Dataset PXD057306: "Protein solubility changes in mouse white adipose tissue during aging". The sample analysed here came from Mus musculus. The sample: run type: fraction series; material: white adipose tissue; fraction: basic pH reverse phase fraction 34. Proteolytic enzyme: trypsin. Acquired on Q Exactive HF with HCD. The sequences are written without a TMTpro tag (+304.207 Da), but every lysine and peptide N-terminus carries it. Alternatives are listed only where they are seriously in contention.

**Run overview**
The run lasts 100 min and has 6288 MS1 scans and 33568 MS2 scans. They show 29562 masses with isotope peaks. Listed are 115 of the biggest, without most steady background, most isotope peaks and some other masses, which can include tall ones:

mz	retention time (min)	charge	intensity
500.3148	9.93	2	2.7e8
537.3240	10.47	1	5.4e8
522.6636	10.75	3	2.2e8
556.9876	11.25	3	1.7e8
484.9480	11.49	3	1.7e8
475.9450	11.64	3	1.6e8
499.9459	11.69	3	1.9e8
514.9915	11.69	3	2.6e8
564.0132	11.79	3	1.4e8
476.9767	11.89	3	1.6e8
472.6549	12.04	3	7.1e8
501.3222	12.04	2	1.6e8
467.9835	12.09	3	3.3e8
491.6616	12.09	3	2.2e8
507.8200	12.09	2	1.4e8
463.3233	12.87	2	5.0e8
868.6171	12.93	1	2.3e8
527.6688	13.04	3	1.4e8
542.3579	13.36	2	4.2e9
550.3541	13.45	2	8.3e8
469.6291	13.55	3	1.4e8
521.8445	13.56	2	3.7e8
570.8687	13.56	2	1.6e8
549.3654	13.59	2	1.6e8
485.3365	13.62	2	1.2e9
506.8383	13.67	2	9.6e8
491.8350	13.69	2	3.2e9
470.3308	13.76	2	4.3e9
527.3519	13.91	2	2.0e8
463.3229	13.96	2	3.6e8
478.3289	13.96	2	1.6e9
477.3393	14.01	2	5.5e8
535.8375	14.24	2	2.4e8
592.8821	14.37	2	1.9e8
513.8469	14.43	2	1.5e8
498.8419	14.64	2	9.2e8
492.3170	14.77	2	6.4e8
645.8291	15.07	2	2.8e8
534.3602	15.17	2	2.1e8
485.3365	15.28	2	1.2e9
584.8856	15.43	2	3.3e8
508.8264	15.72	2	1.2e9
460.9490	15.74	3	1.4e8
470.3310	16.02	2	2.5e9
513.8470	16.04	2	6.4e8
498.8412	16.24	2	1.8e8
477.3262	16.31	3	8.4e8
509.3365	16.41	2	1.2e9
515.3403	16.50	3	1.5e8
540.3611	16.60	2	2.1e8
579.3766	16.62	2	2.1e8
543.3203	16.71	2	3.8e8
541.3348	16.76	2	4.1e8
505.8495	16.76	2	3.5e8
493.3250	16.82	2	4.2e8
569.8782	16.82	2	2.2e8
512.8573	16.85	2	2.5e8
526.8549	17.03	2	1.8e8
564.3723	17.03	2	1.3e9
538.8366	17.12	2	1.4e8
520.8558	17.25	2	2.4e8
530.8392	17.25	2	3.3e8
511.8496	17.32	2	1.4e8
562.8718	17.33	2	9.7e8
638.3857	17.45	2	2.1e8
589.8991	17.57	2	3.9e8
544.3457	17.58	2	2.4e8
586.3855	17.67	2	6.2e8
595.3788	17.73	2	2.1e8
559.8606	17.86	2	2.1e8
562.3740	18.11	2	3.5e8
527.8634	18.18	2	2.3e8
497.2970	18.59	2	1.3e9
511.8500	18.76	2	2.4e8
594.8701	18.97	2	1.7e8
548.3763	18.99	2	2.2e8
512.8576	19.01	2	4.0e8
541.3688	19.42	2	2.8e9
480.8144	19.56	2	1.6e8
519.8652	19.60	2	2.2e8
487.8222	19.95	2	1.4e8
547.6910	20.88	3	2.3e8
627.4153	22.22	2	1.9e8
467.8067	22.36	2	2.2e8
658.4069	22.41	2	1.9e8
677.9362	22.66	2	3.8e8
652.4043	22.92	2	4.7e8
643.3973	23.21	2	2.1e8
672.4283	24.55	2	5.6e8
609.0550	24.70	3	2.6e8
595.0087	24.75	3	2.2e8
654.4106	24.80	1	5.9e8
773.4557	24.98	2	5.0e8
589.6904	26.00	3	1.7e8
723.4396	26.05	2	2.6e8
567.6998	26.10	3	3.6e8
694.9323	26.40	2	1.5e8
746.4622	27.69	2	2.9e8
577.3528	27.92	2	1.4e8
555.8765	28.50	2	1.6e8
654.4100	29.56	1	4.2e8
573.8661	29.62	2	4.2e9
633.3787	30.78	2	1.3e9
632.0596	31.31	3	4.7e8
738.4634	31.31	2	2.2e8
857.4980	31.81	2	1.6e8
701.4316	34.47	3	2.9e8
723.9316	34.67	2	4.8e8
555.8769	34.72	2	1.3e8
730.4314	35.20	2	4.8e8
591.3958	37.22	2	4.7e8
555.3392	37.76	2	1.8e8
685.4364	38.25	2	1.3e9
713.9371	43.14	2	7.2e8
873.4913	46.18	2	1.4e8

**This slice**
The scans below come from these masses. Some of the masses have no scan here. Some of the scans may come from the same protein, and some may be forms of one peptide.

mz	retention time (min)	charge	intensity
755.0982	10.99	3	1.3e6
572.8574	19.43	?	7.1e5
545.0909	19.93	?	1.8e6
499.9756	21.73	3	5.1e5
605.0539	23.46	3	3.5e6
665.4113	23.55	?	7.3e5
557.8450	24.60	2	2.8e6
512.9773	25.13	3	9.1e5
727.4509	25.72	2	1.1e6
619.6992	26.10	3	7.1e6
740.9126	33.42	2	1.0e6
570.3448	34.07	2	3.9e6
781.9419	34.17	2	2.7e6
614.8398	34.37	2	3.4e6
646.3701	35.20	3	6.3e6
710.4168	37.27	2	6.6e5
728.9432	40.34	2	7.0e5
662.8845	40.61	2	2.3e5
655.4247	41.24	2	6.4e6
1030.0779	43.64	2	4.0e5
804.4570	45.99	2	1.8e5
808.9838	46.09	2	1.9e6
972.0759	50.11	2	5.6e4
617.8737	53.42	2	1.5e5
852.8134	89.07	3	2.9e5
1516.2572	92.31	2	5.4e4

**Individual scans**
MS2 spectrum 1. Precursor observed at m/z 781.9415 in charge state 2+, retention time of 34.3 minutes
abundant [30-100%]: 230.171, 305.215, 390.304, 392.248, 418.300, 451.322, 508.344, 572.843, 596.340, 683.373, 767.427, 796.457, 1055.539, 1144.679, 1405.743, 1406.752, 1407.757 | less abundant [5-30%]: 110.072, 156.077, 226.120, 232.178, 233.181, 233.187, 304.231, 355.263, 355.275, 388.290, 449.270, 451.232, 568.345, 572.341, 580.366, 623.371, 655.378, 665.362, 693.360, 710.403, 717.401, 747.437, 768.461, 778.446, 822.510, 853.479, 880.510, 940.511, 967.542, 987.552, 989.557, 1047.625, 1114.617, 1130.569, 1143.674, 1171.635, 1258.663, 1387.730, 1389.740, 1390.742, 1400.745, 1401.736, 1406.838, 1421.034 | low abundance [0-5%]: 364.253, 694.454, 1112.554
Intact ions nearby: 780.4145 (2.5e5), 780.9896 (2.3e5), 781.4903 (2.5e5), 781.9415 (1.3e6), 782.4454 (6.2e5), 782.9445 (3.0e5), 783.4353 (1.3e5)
Interpretation: SGFSLGSDGK
Estimated probability: 99%
Source protein: Prolow-density lipoprotein receptor-related protein 1 (Lrp1, Q91ZX7)
Peak assignments: 305.215 -> tag ion, 364.253 -> a1, 392.248 -> b1, 449.270 -> b2, 451.322 -> y1, 508.344 -> y2, 568.345 -> a3, 596.340 -> b3, 623.371 -> y3, 655.378 -> a4, 665.362 -> b4-H2O, 683.373 -> b4, 710.403 -> y4, 767.427 -> y5, 768.461 -> a5, 778.446 -> b5-H2O, 796.457 -> b5, 853.479 -> b6, 880.510 -> y6, 940.511 -> b7, 967.542 -> y7, 1055.539 -> b8, 1112.554 -> b9, 1114.617 -> y8, 1171.635 -> y9

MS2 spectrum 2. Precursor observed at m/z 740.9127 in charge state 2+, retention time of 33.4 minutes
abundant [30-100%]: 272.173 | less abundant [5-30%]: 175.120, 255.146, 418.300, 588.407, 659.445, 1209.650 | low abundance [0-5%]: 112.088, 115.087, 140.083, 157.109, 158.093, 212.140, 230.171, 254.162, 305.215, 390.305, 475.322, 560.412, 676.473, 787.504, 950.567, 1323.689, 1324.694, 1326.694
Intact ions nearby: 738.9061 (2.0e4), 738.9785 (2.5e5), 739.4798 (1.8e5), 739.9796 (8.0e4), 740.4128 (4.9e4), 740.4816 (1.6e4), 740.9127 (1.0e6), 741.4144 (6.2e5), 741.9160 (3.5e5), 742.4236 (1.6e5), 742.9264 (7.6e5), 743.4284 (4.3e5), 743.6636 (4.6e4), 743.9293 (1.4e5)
Interpretation: IGLAQYSGDPR
Estimated probability: 99%
Source protein: Collagen alpha-1(XIV) chain (Col14a1, Q80X19)
Peak assignments: 112.088 -> Imm-R-NH3, 157.109 -> y1-H2O, 158.093 -> y1-NH3, 175.120 -> y1, 254.162 -> y2-H2O, 255.146 -> y2-NH3, 272.173 -> y2, 305.215 -> tag ion, 390.305 -> a1, 418.300 -> b1, 475.322 -> b2, 560.412 -> a3, 588.407 -> b3, 659.445 -> b4, 787.504 -> b5, 950.567 -> b6, 1209.650 -> b9

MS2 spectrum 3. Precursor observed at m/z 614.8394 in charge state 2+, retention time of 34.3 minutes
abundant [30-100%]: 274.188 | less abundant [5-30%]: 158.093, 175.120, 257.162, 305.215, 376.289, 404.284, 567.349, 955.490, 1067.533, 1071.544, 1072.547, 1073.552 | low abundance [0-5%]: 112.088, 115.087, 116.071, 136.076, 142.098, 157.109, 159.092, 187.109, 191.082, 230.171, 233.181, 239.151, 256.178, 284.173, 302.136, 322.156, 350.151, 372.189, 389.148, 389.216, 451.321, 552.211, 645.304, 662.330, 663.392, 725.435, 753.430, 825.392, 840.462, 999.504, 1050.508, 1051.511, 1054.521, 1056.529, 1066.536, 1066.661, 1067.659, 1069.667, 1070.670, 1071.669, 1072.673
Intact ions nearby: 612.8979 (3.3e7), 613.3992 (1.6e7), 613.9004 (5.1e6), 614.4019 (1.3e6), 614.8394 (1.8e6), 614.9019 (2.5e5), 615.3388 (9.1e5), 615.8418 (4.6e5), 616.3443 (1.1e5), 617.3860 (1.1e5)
Interpretation: VYWSDVR
Estimated probability: 99%
Source protein: Prolow-density lipoprotein receptor-related protein 1 (Lrp1, Q91ZX7)
Peak assignments: 112.088 -> Imm-R-NH3, 136.076 -> Imm-Y, 157.109 -> y1-H2O, 158.093 -> y1-NH3, 159.092 -> Imm-W, 175.120 -> y1, 256.178 -> y2-H2O, 257.162 -> y2-NH3, 274.188 -> y2, 302.136 -> int. SDV, 305.215 -> tag ion, 322.156 -> int. YW-CO, 350.151 -> int. YW, 372.189 -> y3-NH3, 376.289 -> a1, 389.148 -> int. WSD, 389.216 -> y3, 404.284 -> b1, 552.211 -> int. YWSD, 567.349 -> b2, 645.304 -> y5-NH3, 662.330 -> y5, 725.435 -> a3, 753.430 -> b3, 825.392 -> y6, 840.462 -> b4, 955.490 -> b5

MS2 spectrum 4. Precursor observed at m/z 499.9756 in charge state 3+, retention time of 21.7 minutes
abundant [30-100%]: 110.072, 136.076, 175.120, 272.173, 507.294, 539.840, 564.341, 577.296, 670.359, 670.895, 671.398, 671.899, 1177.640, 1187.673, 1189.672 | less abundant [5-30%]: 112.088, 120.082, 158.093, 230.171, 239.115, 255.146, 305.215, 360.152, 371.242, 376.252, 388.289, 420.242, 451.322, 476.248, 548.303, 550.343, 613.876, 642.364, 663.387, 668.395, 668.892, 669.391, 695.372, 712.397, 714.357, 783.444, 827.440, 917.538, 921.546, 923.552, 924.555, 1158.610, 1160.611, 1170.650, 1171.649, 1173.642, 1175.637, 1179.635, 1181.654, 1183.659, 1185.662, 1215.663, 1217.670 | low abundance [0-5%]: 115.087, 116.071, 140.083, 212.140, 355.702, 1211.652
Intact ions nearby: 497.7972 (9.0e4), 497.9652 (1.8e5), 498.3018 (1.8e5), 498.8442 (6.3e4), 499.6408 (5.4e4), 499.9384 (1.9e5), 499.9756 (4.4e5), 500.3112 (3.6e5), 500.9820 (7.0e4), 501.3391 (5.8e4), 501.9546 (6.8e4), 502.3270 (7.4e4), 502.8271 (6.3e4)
Interpretation: DQFKVPR
Estimated probability: 99%
Source protein: Hydroxyacylglutathione hydrolase, mitochondrial (Hagh, Q99KB8)
Peak assignments: 112.088 -> Imm-R-NH3, 120.082 -> Imm-F, 158.093 -> y1-NH3, 175.120 -> y1, 255.146 -> y2-NH3, 272.173 -> y2, 305.215 -> tag ion, 371.242 -> y3, 420.242 -> b1, 539.840 -> y6++, 548.303 -> b2, 564.341 -> b4++, 613.876 -> b5++, 695.372 -> b3

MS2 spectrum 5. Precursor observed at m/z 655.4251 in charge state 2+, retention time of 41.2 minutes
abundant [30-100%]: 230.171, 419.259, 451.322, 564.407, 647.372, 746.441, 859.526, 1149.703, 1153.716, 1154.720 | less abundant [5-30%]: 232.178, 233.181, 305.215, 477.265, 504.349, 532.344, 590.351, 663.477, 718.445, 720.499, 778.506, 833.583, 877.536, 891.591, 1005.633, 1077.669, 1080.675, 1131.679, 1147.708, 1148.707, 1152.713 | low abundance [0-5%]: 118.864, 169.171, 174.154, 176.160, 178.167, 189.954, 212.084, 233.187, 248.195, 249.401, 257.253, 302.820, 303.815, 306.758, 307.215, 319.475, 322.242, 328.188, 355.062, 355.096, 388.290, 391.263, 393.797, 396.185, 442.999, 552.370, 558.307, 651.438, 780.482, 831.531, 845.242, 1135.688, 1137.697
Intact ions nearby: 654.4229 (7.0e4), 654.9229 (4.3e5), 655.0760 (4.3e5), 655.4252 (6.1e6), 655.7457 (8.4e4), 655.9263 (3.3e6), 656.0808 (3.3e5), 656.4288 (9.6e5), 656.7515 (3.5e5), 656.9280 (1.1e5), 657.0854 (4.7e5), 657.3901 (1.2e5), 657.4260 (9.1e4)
Interpretation: GDLGVLK
Estimated probability: 90%
Source protein: Murinoglobulin-1 (Mug1, P28665) (or a close relative)
Peak assignments: 305.215 -> tag ion, 451.322 -> y1, 477.265 -> b2, 564.407 -> y2, 590.351 -> b3, 647.372 -> b4, 663.477 -> y3, 718.445 -> a5, 720.499 -> y4, 746.441 -> b5, 831.531 -> a6, 833.583 -> y5, 859.526 -> b6

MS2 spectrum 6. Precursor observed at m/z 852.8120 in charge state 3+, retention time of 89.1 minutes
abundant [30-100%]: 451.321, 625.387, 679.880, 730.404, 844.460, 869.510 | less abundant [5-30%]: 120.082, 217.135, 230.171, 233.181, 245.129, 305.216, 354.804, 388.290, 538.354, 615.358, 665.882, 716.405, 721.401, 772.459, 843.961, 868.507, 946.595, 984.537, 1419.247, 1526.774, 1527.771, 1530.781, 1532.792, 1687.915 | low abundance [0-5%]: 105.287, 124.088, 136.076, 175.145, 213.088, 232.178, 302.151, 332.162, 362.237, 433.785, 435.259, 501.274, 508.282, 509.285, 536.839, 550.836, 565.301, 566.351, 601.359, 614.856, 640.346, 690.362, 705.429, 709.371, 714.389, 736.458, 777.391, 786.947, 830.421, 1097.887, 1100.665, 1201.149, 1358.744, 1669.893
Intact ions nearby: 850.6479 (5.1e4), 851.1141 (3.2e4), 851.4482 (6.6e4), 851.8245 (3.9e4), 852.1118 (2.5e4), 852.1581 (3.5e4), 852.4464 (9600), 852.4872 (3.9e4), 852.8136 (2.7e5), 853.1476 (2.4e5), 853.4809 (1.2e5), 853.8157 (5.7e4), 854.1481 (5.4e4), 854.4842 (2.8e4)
Interpretation: KESFEETLDPFSSK
Estimated probability: 99%
Source protein: Coagulation factor XIII A chain (F13a1, Q8BH61)
Peak assignments: 120.082 -> Imm-F, 213.088 -> int. DP, 217.135 -> int. PF-CO, 245.129 -> int. PF, 305.216 -> tag ion, 332.162 -> int. PFS, 433.785 -> b2++, 435.259 -> y5++, 451.321 -> y1, 538.354 -> y2, 550.836 -> b4++, 615.358 -> b5++, 625.387 -> y3, 679.880 -> b6++, 721.401 -> b7-H2O++, 730.404 -> b7++, 772.459 -> y4, 786.947 -> b8++, 844.460 -> b9++, 869.510 -> y5, 984.537 -> y6, 1100.665 -> b4, 1358.744 -> b6, 1669.893 -> b9-H2O, 1687.915 -> b9

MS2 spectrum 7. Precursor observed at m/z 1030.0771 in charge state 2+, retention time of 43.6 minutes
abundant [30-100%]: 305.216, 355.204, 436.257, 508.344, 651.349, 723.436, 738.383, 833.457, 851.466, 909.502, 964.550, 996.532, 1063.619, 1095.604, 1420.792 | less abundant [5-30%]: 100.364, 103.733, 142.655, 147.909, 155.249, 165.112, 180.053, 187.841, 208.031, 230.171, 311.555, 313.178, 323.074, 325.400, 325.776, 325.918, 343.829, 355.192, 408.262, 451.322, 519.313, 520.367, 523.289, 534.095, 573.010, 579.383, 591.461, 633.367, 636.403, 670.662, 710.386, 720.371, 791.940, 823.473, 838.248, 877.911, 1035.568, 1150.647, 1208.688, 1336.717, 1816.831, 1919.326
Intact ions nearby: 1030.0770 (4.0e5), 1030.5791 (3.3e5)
Interpretation: MSQSIIVSGESGAGK
Estimated probability: 99%
Source protein: Unconventional myosin-VI (Myo6, Q64331)
Peak assignments: 305.216 -> tag ion, 408.262 -> a1, 436.257 -> b1, 451.322 -> y1, 508.344 -> y2, 523.289 -> b2, 579.383 -> y3, 636.403 -> y4, 651.349 -> b3, 710.386 -> a4, 720.371 -> b4-H2O, 723.436 -> y5, 738.383 -> b4, 823.473 -> a5, 833.457 -> b5-H2O, 851.466 -> b5, 909.502 -> y7, 964.550 -> b6, 996.532 -> y8, 1063.619 -> b7, 1095.604 -> y9, 1150.647 -> b8, 1208.688 -> y10, 1336.717 -> b10

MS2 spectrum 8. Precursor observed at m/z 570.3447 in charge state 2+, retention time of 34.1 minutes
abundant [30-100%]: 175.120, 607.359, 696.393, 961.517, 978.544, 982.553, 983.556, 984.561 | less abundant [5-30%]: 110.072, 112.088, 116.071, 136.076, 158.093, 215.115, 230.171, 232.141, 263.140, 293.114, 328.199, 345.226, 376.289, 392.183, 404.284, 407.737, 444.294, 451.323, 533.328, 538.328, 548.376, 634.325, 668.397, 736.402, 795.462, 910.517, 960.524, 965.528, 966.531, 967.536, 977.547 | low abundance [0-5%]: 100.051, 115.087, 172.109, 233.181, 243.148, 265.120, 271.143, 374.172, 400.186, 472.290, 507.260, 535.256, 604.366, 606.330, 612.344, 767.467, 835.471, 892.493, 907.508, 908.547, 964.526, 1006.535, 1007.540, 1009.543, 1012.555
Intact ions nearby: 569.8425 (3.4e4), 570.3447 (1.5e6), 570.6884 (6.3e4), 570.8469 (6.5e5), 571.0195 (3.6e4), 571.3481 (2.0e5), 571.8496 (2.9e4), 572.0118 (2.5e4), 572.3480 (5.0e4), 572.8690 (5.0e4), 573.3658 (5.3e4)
Interpretation: VEYVIGR
Estimated probability: 99%
Source protein: Coagulation factor XIII A chain (F13a1, Q8BH61)
Peak assignments: 112.088 -> Imm-R-NH3, 136.076 -> Imm-Y, 158.093 -> y1-NH3, 175.120 -> y1, 215.115 -> y2-NH3, 232.141 -> y2, 328.199 -> y3-NH3, 345.226 -> y3, 374.172 -> int. EYV-H2O, 376.289 -> a1, 392.183 -> int. EYV, 404.284 -> b1, 444.294 -> y4, 533.328 -> b2, 607.359 -> y5, 668.397 -> a3, 696.393 -> b3, 736.402 -> y6, 767.467 -> a4, 795.462 -> b4, 908.547 -> b5

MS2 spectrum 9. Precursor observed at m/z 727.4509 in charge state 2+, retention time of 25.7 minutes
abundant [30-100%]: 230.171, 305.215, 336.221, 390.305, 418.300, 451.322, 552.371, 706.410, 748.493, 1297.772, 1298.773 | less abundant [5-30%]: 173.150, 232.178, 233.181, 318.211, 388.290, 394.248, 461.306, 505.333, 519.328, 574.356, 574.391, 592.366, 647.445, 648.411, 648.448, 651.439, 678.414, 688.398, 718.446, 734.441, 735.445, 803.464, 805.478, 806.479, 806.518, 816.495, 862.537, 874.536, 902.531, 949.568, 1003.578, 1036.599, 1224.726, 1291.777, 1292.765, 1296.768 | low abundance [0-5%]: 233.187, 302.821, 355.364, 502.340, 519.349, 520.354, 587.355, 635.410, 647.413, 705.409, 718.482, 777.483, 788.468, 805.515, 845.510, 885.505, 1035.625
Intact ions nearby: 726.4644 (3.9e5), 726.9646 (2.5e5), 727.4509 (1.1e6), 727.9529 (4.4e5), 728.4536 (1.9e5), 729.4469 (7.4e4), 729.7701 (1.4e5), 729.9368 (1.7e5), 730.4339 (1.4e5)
Interpretation: ISSNPVTK
Estimated probability: 99%
Source protein: E3 ubiquitin-protein ligase RNF213 (Rnf213, E9Q555)
Peak assignments: 305.215 -> tag ion, 390.305 -> a1, 418.300 -> b1, 451.322 -> y1, 505.333 -> b2, 552.371 -> y2, 574.356 -> b3-H2O, 592.366 -> b3, 651.439 -> y3, 678.414 -> a4, 688.398 -> b4-H2O, 706.410 -> b4, 718.446 -> precursor-H2O++, 748.493 -> y4, 803.464 -> b5, 845.510 -> y5-NH3, 862.537 -> y5, 874.536 -> a6, 885.505 -> b6-NH3, 902.531 -> b6, 949.568 -> y6, 1003.578 -> b7, 1036.599 -> y7
Probably co-isolated: ITQSAPVK (2+, m/z 726.46): 519.349 -> b2, 647.445 -> y3, 718.482 -> y4, 734.441 -> b4, 805.478 -> b5, 805.515 -> y5

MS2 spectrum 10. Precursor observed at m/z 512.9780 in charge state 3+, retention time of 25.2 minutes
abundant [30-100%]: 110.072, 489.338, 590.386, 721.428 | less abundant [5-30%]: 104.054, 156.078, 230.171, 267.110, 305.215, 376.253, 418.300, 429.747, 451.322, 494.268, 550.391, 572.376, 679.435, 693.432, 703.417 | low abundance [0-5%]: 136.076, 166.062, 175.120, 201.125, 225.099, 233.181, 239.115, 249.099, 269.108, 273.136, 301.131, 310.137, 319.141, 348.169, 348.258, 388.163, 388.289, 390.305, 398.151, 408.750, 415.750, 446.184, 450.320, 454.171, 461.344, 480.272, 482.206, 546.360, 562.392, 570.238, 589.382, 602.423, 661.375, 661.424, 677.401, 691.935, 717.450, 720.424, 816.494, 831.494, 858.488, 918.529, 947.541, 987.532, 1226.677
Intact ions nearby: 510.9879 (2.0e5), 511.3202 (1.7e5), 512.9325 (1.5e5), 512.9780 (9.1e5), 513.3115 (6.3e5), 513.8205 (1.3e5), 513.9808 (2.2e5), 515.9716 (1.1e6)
Interpretation: IATMHEVK
Estimated probability: 99%
Source protein: Elongation factor G, mitochondrial (Gfm1, Q8K0D5)
Peak assignments: 104.054 -> Imm-M, 110.072 -> Imm-H, 239.115 -> int. HE-CO, 249.099 -> int. HE-H2O, 267.110 -> int. HE, 269.108 -> int. MH, 305.215 -> tag ion, 390.305 -> a1, 398.151 -> int. MHE, 408.750 -> y4++, 418.300 -> b1, 429.747 -> b5++, 451.322 -> y1, 461.344 -> a2, 489.338 -> b2, 494.268 -> b6++, 550.391 -> y2, 562.392 -> a3, 572.376 -> b3-H2O, 590.386 -> b3, 661.424 -> y3-H2O, 679.435 -> y3, 693.432 -> a4, 703.417 -> b4-H2O, 721.428 -> b4, 816.494 -> y4, 858.488 -> b5, 947.541 -> y5, 987.532 -> b6

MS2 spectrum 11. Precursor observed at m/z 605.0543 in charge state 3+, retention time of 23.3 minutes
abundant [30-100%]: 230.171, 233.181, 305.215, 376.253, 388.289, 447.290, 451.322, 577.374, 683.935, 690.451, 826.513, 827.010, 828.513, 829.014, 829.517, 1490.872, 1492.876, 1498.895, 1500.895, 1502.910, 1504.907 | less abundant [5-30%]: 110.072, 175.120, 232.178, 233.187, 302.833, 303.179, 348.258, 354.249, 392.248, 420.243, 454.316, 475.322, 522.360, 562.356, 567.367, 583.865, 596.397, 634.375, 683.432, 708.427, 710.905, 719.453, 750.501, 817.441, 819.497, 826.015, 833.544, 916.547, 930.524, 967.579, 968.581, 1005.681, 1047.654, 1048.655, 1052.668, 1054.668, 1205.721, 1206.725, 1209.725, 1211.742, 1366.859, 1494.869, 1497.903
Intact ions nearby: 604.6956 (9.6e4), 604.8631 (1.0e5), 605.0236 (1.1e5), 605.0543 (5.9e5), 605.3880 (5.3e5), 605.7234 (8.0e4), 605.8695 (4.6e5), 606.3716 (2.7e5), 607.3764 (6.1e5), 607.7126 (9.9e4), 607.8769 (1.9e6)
Interpretation: AAPGSELKK
Estimated probability: 95%
Source protein: Potassium channel tetramerisation domain containing 12b (Kctd12b, Q8C7J6)
Peak assignments: 305.215 -> tag ion, 348.258 -> a1, 376.253 -> b1, 447.290 -> b2, 451.322 -> y1, 683.935 -> y7++, 719.453 -> y8++, 817.441 -> b6, 916.547 -> int. PGSELK, 930.524 -> b7, 1366.859 -> y7

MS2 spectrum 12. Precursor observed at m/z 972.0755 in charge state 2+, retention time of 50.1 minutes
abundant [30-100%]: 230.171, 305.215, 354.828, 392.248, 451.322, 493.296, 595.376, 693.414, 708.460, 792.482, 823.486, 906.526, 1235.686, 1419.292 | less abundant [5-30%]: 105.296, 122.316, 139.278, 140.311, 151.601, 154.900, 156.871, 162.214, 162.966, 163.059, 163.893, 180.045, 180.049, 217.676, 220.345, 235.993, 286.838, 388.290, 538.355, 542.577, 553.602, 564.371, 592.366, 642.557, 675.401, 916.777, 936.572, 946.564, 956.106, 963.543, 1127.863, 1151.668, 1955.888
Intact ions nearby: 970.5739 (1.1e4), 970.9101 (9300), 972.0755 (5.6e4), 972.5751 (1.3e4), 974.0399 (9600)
Interpretation: STVTVNTIDLGSK
Estimated probability: 99%
Source protein: Inositol 1,4,5-trisphosphate-gated calcium channel ITPR2 (Itpr2, Q9Z329)
Peak assignments: 305.215 -> tag ion, 392.248 -> b1, 451.322 -> y1, 493.296 -> b2, 538.355 -> y2, 564.371 -> a3, 592.366 -> b3, 595.376 -> y3, 675.401 -> b4-H2O, 693.414 -> b4, 708.460 -> y4, 792.482 -> b5, 823.486 -> y5, 906.526 -> b6, 936.572 -> y6, 1151.668 -> y8, 1235.686 -> b9

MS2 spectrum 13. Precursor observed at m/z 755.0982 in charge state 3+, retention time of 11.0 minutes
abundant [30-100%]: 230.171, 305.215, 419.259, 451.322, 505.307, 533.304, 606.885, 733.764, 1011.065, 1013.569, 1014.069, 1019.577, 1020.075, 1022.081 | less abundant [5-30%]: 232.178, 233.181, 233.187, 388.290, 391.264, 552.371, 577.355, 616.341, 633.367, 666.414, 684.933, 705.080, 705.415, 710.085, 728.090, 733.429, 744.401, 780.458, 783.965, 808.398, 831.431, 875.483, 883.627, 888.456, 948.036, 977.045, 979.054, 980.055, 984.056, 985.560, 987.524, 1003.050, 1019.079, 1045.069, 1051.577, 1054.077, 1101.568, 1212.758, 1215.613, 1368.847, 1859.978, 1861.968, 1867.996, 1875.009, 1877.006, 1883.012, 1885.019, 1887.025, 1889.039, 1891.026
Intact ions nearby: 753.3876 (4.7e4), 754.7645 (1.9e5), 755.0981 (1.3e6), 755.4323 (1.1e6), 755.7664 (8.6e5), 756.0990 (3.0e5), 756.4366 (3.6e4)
Interpretation: NNM(+15.99)QSGVNNTKK
Estimated probability: 99%
Source protein: NADH dehydrogenase [ubiquinone] iron-sulfur protein 4, mitochondrial (Ndufs4, Q9CXZ1)
Peak assignments: 305.215 -> tag ion, 391.264 -> a1, 419.259 -> b1, 451.322 -> y1, 505.307 -> a2, 533.304 -> b2, 606.885 -> y5++, 616.341 -> b3-CH4SO, 684.933 -> y7++, 733.764 -> precursor-CH4SO+++, 744.401 -> b4-CH4SO, 783.965 -> y9-NH3++, 808.398 -> b4, 831.431 -> b5-CH4SO, 883.627 -> y2, 888.456 -> b6-CH4SO, 987.524 -> b7-CH4SO, 1101.568 -> b8-CH4SO, 1212.758 -> y5, 1215.613 -> b9-CH4SO, 1368.847 -> y7

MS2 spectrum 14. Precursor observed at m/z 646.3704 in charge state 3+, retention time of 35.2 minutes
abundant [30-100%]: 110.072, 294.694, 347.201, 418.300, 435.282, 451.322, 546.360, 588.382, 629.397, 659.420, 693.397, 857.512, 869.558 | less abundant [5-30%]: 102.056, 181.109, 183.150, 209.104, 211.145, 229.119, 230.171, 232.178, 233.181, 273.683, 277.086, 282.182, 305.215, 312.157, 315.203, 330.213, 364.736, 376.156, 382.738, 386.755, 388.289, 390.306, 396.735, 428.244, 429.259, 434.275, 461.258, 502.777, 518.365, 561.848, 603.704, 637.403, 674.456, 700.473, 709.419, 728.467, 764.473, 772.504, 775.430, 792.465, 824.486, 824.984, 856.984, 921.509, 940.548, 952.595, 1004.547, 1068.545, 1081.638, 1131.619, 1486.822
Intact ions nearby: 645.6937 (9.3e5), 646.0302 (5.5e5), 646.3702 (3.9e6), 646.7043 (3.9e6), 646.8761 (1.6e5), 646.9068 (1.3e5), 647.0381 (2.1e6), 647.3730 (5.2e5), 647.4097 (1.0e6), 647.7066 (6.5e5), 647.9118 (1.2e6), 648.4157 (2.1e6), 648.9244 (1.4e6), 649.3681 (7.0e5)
Interpretation: LQM(+15.99)VEM(+15.99)PLAHK
Estimated probability: 99%
Source protein: Serpin H1 (Serpinh1, P19324)
Peak assignments: 102.056 -> Imm-E, 110.072 -> Imm-H, 181.109 -> int. AH-CO, 183.150 -> int. PL-CO, 209.104 -> int. AH, 211.145 -> int. PL, 229.119 -> int. VE, 277.086 -> int. EM(+15.99), 282.182 -> int. PLA, 294.694 -> y2++, 305.215 -> tag ion, 330.213 -> y3++, 376.156 -> int. M(+15.99)VE, 386.755 -> y4++, 390.306 -> a1, 418.300 -> b1, 435.282 -> y5++, 451.322 -> y1, 518.365 -> a2, 546.360 -> b2, 588.382 -> y2, 629.397 -> b3-CH4SO, 659.420 -> y3, 693.397 -> b3, 728.467 -> b4-CH4SO, 764.473 -> a4, 772.504 -> y4, 792.465 -> b4, 857.512 -> b5-CH4SO, 869.558 -> y5, 921.509 -> b5, 952.595 -> y6-CH4SO, 1004.547 -> b6-CH4SO, 1068.545 -> b6, 1081.638 -> y7-CH4SO

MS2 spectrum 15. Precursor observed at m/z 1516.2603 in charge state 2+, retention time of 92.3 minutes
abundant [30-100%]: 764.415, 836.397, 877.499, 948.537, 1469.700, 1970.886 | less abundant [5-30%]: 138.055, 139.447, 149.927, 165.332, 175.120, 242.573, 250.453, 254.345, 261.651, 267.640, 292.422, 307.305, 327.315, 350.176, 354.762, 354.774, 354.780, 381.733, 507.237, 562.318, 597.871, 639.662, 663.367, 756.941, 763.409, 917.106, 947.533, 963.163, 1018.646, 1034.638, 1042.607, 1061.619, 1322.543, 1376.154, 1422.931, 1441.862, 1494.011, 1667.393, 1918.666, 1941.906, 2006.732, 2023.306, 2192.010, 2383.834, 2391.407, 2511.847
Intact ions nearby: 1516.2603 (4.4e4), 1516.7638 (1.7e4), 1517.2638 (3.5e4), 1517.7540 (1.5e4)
Interpretation: GAETTLALPMASDLELYDVTENSMR
Estimated probability: 90%
Source protein: Collagen alpha-1(XIV) chain (Col14a1, Q80X19)
Peak assignments: 175.120 -> y1, 507.237 -> y4, 562.318 -> b3, 663.367 -> b4, 764.415 -> b5, 836.397 -> y7, 877.499 -> b6, 948.537 -> b7, 1061.619 -> b8, 1469.700 -> y12, 1970.886 -> y17

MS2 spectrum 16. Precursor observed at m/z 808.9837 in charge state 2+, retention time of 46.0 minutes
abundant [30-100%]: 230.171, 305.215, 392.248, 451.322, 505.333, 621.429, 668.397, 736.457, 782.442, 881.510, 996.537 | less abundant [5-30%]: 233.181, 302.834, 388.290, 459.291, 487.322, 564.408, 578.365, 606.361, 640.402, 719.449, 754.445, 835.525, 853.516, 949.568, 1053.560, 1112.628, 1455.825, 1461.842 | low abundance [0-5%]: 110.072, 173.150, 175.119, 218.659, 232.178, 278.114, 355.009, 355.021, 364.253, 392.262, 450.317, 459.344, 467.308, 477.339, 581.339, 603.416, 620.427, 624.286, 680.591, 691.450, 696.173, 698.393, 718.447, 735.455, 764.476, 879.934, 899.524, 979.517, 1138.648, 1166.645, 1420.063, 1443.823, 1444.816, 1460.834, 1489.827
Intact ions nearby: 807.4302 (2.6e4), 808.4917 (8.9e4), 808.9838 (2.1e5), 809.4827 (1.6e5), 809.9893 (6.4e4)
Interpretation: LSYNVREK
Estimated probability: 65%
Also possible: SLYNVREK 15%
Source protein: Serine/arginine-rich splicing factor 6 (Srsf6, Q3TWW8), if the peptide is right
Peak assignments (best match): 278.114 -> int. YN, 305.215 -> tag ion, 451.322 -> y1, 477.339 -> a2, 487.322 -> b2-H2O, 505.333 -> b2, 640.402 -> a3, 668.397 -> b3, 718.447 -> y3-H2O, 719.449 -> y3-NH3, 736.457 -> y3, 754.445 -> a4, 782.442 -> b4, 835.525 -> y4, 853.516 -> a5, 881.510 -> b5, 949.568 -> y5, 1112.628 -> y6, 1138.648 -> a7, 1166.645 -> b7

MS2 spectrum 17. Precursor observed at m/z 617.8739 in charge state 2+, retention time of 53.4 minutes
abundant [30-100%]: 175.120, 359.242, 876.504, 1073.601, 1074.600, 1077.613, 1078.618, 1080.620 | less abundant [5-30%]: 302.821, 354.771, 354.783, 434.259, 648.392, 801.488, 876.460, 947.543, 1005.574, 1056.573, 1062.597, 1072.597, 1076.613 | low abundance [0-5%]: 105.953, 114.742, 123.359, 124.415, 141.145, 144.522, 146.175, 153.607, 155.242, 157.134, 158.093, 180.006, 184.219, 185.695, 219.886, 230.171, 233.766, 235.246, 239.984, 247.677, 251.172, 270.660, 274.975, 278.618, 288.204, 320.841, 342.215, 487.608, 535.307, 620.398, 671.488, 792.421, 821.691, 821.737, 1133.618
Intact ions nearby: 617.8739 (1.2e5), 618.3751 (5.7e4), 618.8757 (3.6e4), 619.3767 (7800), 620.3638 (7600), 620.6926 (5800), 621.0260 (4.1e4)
Interpretation: ETLLDAIR
Estimated probability: 98%
Source protein: Collagen alpha-1(XIV) chain (Col14a1, Q80X19)
Peak assignments: 158.093 -> y1-NH3, 175.120 -> y1, 288.204 -> y2, 342.215 -> y3-NH3, 359.242 -> y3, 434.259 -> b1, 535.307 -> b2, 620.398 -> a3, 648.392 -> b3, 801.488 -> y7, 876.504 -> b5, 947.543 -> b6

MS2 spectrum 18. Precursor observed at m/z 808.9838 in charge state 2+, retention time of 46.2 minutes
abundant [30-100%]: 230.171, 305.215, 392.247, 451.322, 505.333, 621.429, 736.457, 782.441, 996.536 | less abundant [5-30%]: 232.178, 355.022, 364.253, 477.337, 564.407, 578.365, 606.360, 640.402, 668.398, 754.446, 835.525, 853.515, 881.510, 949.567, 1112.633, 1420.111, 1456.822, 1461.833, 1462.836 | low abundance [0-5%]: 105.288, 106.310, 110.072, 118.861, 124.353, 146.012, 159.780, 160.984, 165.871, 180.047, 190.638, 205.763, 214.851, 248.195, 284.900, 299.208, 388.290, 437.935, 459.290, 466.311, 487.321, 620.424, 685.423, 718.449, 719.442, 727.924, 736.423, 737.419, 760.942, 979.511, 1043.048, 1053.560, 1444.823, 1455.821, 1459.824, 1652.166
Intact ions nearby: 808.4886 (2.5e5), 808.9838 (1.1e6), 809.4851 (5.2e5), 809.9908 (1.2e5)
Interpretation: LSYNVREK
Estimated probability: 75%
Also possible: SLYNVREK 10%
Source protein: Serine/arginine-rich splicing factor 6 (Srsf6, Q3TWW8), if the peptide is right
Peak assignments (best match): 305.215 -> tag ion, 451.322 -> y1, 477.337 -> a2, 487.321 -> b2-H2O, 505.333 -> b2, 640.402 -> a3, 668.398 -> b3, 718.449 -> y3-H2O, 719.442 -> y3-NH3, 736.457 -> y3, 754.446 -> a4, 782.441 -> b4, 835.525 -> y4, 853.515 -> a5, 881.510 -> b5, 949.567 -> y5, 1112.633 -> y6

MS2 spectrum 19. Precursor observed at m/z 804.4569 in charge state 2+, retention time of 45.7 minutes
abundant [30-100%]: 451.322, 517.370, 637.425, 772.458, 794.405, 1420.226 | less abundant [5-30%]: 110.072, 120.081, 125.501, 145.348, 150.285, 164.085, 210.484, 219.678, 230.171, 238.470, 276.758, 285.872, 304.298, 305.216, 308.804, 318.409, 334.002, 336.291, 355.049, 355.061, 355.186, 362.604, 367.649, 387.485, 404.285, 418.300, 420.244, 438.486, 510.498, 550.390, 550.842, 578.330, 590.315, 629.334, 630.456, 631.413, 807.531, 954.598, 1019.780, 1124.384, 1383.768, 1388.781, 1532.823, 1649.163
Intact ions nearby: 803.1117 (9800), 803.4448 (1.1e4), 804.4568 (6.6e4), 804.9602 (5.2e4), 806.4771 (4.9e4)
Interpretation: DSM(+15.99)FGISVK
Estimated probability: 99%
Source protein: Integrin alpha-6 (Itga6, Q61739)
Peak assignments: 120.081 -> Imm-F, 305.216 -> tag ion, 420.244 -> b1, 451.322 -> y1, 550.390 -> y2, 590.315 -> b3-CH4SO, 637.425 -> y3, 772.458 -> precursor-CH4SO++, 794.405 -> b5-CH4SO, 807.531 -> y5, 954.598 -> y6

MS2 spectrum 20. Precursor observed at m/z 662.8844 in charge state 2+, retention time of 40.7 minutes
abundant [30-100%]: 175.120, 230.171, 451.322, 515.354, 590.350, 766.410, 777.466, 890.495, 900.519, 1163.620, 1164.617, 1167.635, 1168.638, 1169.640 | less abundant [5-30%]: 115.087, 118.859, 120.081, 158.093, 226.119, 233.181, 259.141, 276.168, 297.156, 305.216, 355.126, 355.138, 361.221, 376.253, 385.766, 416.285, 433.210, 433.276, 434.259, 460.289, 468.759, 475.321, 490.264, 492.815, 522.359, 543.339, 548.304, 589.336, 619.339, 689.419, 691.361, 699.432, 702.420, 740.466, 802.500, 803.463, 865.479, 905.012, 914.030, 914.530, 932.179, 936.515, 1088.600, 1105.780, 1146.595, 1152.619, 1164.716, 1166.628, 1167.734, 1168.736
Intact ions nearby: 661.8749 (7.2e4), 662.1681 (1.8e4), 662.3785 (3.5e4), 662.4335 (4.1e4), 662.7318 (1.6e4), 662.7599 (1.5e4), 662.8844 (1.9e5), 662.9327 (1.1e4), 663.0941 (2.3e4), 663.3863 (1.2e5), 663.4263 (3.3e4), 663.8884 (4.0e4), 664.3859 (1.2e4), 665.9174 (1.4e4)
Interpretation: QDAFVALTR
Estimated probability: 99%
Source protein: Probable leucine--tRNA ligase, mitochondrial (Lars2, Q8VDC0)
Peak assignments: 120.081 -> Imm-F, 158.093 -> y1-NH3, 175.120 -> y1, 259.141 -> y2-NH3, 276.168 -> y2, 305.216 -> tag ion, 433.210 -> int. DAFV, 433.276 -> b1, 460.289 -> y4, 548.304 -> b2, 619.339 -> b3, 766.410 -> b4, 777.466 -> y7, 865.479 -> b5, 936.515 -> b6

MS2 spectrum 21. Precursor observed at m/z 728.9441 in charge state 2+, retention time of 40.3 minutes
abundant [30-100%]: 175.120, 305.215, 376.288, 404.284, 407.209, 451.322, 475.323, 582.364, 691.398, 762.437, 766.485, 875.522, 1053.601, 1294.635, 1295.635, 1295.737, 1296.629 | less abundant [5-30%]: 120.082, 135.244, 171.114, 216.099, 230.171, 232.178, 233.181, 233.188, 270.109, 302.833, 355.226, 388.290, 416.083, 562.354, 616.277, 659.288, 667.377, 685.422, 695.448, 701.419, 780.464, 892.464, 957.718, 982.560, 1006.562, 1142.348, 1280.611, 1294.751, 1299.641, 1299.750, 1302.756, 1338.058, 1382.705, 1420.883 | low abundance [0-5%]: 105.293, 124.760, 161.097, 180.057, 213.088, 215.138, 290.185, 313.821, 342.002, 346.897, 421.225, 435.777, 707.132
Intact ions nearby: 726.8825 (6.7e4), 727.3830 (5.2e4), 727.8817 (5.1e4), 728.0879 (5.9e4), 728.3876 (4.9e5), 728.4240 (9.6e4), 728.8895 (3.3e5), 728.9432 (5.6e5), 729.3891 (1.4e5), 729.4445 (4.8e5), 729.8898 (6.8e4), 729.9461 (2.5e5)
Interpretation: VASEALMK
Estimated probability: 99%
Source protein: Periostin (Postn, Q62009)
Peak assignments: 305.215 -> tag ion, 376.288 -> a1, 404.284 -> b1, 451.322 -> y1, 475.323 -> b2, 562.354 -> b3, 582.364 -> y2, 691.398 -> b4, 695.448 -> y3, 762.437 -> b5, 766.485 -> y4, 875.522 -> b6, 982.560 -> y6, 1006.562 -> b7, 1053.601 -> y7

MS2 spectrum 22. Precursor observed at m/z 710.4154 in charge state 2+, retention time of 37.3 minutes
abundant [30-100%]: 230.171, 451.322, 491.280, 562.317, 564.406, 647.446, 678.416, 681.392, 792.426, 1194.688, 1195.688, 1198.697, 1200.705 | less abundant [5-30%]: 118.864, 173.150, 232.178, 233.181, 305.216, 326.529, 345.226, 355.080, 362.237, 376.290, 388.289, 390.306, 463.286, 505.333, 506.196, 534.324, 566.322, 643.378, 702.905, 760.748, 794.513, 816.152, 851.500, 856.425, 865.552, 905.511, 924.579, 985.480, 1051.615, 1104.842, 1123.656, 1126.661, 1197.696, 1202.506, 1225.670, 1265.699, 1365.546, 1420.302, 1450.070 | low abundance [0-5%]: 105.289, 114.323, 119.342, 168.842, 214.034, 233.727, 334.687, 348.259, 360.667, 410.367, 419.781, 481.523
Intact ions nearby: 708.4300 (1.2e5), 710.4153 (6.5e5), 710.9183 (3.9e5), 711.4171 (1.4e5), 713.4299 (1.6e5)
Interpretation: GEAFM(+15.99)LK
Estimated probability: 95%
Source protein: Murinoglobulin-1 (Mug1, P28665) (or a close relative)
Peak assignments: 305.216 -> tag ion, 362.237 -> b1, 451.322 -> y1, 463.286 -> a2, 491.280 -> b2, 534.324 -> a3, 562.317 -> b3, 564.406 -> y2, 647.446 -> y3-CH4SO, 678.416 -> precursor-CH4SO++, 792.426 -> b5-CH4SO, 794.513 -> y4-CH4SO, 856.425 -> b5, 865.552 -> y5-CH4SO, 905.511 -> b6-CH4SO

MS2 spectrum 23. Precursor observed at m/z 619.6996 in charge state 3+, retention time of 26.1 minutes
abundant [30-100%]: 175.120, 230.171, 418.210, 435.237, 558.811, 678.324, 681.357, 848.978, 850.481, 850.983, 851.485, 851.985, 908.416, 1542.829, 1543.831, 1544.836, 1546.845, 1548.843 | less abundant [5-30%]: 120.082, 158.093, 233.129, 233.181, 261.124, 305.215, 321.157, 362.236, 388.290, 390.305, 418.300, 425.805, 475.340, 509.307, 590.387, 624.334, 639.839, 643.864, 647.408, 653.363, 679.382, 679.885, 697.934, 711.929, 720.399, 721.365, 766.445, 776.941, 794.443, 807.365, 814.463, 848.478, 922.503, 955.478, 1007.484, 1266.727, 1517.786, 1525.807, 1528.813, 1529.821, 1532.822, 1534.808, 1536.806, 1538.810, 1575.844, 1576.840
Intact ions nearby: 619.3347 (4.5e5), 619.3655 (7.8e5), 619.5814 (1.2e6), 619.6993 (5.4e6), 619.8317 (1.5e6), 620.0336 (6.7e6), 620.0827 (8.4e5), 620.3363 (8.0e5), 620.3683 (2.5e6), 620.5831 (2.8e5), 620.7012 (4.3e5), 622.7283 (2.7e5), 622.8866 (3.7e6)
Interpretation: LKVTEGGEPYR
Estimated probability: 99%
Source protein: Neutral alpha-glucosidase AB (Ganab, Q8BHN3)
Peak assignments: 158.093 -> y1-NH3, 175.120 -> y1, 305.215 -> tag ion, 321.157 -> y2-NH3, 390.305 -> a1, 418.210 -> y3-NH3, 418.300 -> b1, 425.805 -> b2++, 435.237 -> y3, 475.340 -> b3++, 590.387 -> b5++, 647.408 -> b7++, 678.324 -> y6, 711.929 -> b8++, 720.399 -> y10++, 807.365 -> y7, 908.416 -> y8, 1007.484 -> y9

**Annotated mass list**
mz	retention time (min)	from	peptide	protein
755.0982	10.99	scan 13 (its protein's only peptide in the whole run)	NNM(+15.99)QSGVNNTKK	Ndufs4 (rests on one peptide)
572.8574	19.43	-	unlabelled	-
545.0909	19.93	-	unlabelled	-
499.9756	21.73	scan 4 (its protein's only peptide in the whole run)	DQFKVPR	Hagh (rests on one peptide)
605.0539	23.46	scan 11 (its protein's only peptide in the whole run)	AAPGSELKK	Kctd12b (rests on one peptide)
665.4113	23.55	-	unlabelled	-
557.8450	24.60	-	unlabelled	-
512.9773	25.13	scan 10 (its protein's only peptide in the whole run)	IATMHEVK	Gfm1 (rests on one peptide)
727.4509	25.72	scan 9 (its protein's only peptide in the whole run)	ISSNPVTK	Rnf213 (rests on one peptide)
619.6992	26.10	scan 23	LKVTEGGEPYR	Ganab
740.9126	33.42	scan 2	IGLAQYSGDPR	Col14a1
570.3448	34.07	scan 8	VEYVIGR	F13a1
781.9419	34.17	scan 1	SGFSLGSDGK	Lrp1
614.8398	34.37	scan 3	VYWSDVR	Lrp1
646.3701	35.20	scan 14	LQM(+15.99)VEM(+15.99)PLAHK	Serpinh1
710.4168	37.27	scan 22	GEAFM(+15.99)LK	Mug1 (or a close relative)
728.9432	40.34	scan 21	VASEALMK	Postn
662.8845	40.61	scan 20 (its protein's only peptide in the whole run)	QDAFVALTR	Lars2 (rests on one peptide)
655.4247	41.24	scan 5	GDLGVLK	Mug1 (or a close relative)
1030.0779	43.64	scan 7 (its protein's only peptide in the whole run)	MSQSIIVSGESGAGK	Myo6 (rests on one peptide)
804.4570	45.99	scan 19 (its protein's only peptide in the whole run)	DSM(+15.99)FGISVK	Itga6 (rests on one peptide)
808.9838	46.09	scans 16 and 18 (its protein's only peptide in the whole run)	LSYNVREK (uncertain)	Srsf6, if the peptide is right (rests on one peptide)
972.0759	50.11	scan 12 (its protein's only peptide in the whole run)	STVTVNTIDLGSK	Itpr2 (rests on one peptide)
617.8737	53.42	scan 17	ETLLDAIR	Col14a1
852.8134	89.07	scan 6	KESFEETLDPFSSK	F13a1
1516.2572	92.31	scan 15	GAETTLALPMASDLELYDVTENSMR	Col14a1

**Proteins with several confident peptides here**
- Scans 1 and 3: 2 peptides of Prolow-density lipoprotein receptor-related protein 1 (Lrp1, Q91ZX7). These scans cover residues 509-518 and 1630-1636 of its 4545 residues.
- Scans 2, 15 and 17: 3 peptides of Collagen alpha-1(XIV) chain (Col14a1, Q80X19). These scans cover residues 198-208, 437-461 and 1095-1102 of its 1797 residues.
- Scans 5 and 22: 2 peptides of Murinoglobulin-1 (Mug1, P28665). These scans cover residues 475-481 and 807-813 of its 1476 residues. Each could also come from a close relative.
- Scans 6 and 8: 2 peptides of Coagulation factor XIII A chain (F13a1, Q8BH61). These scans cover residues 102-108 and 571-584 of its 732 residues.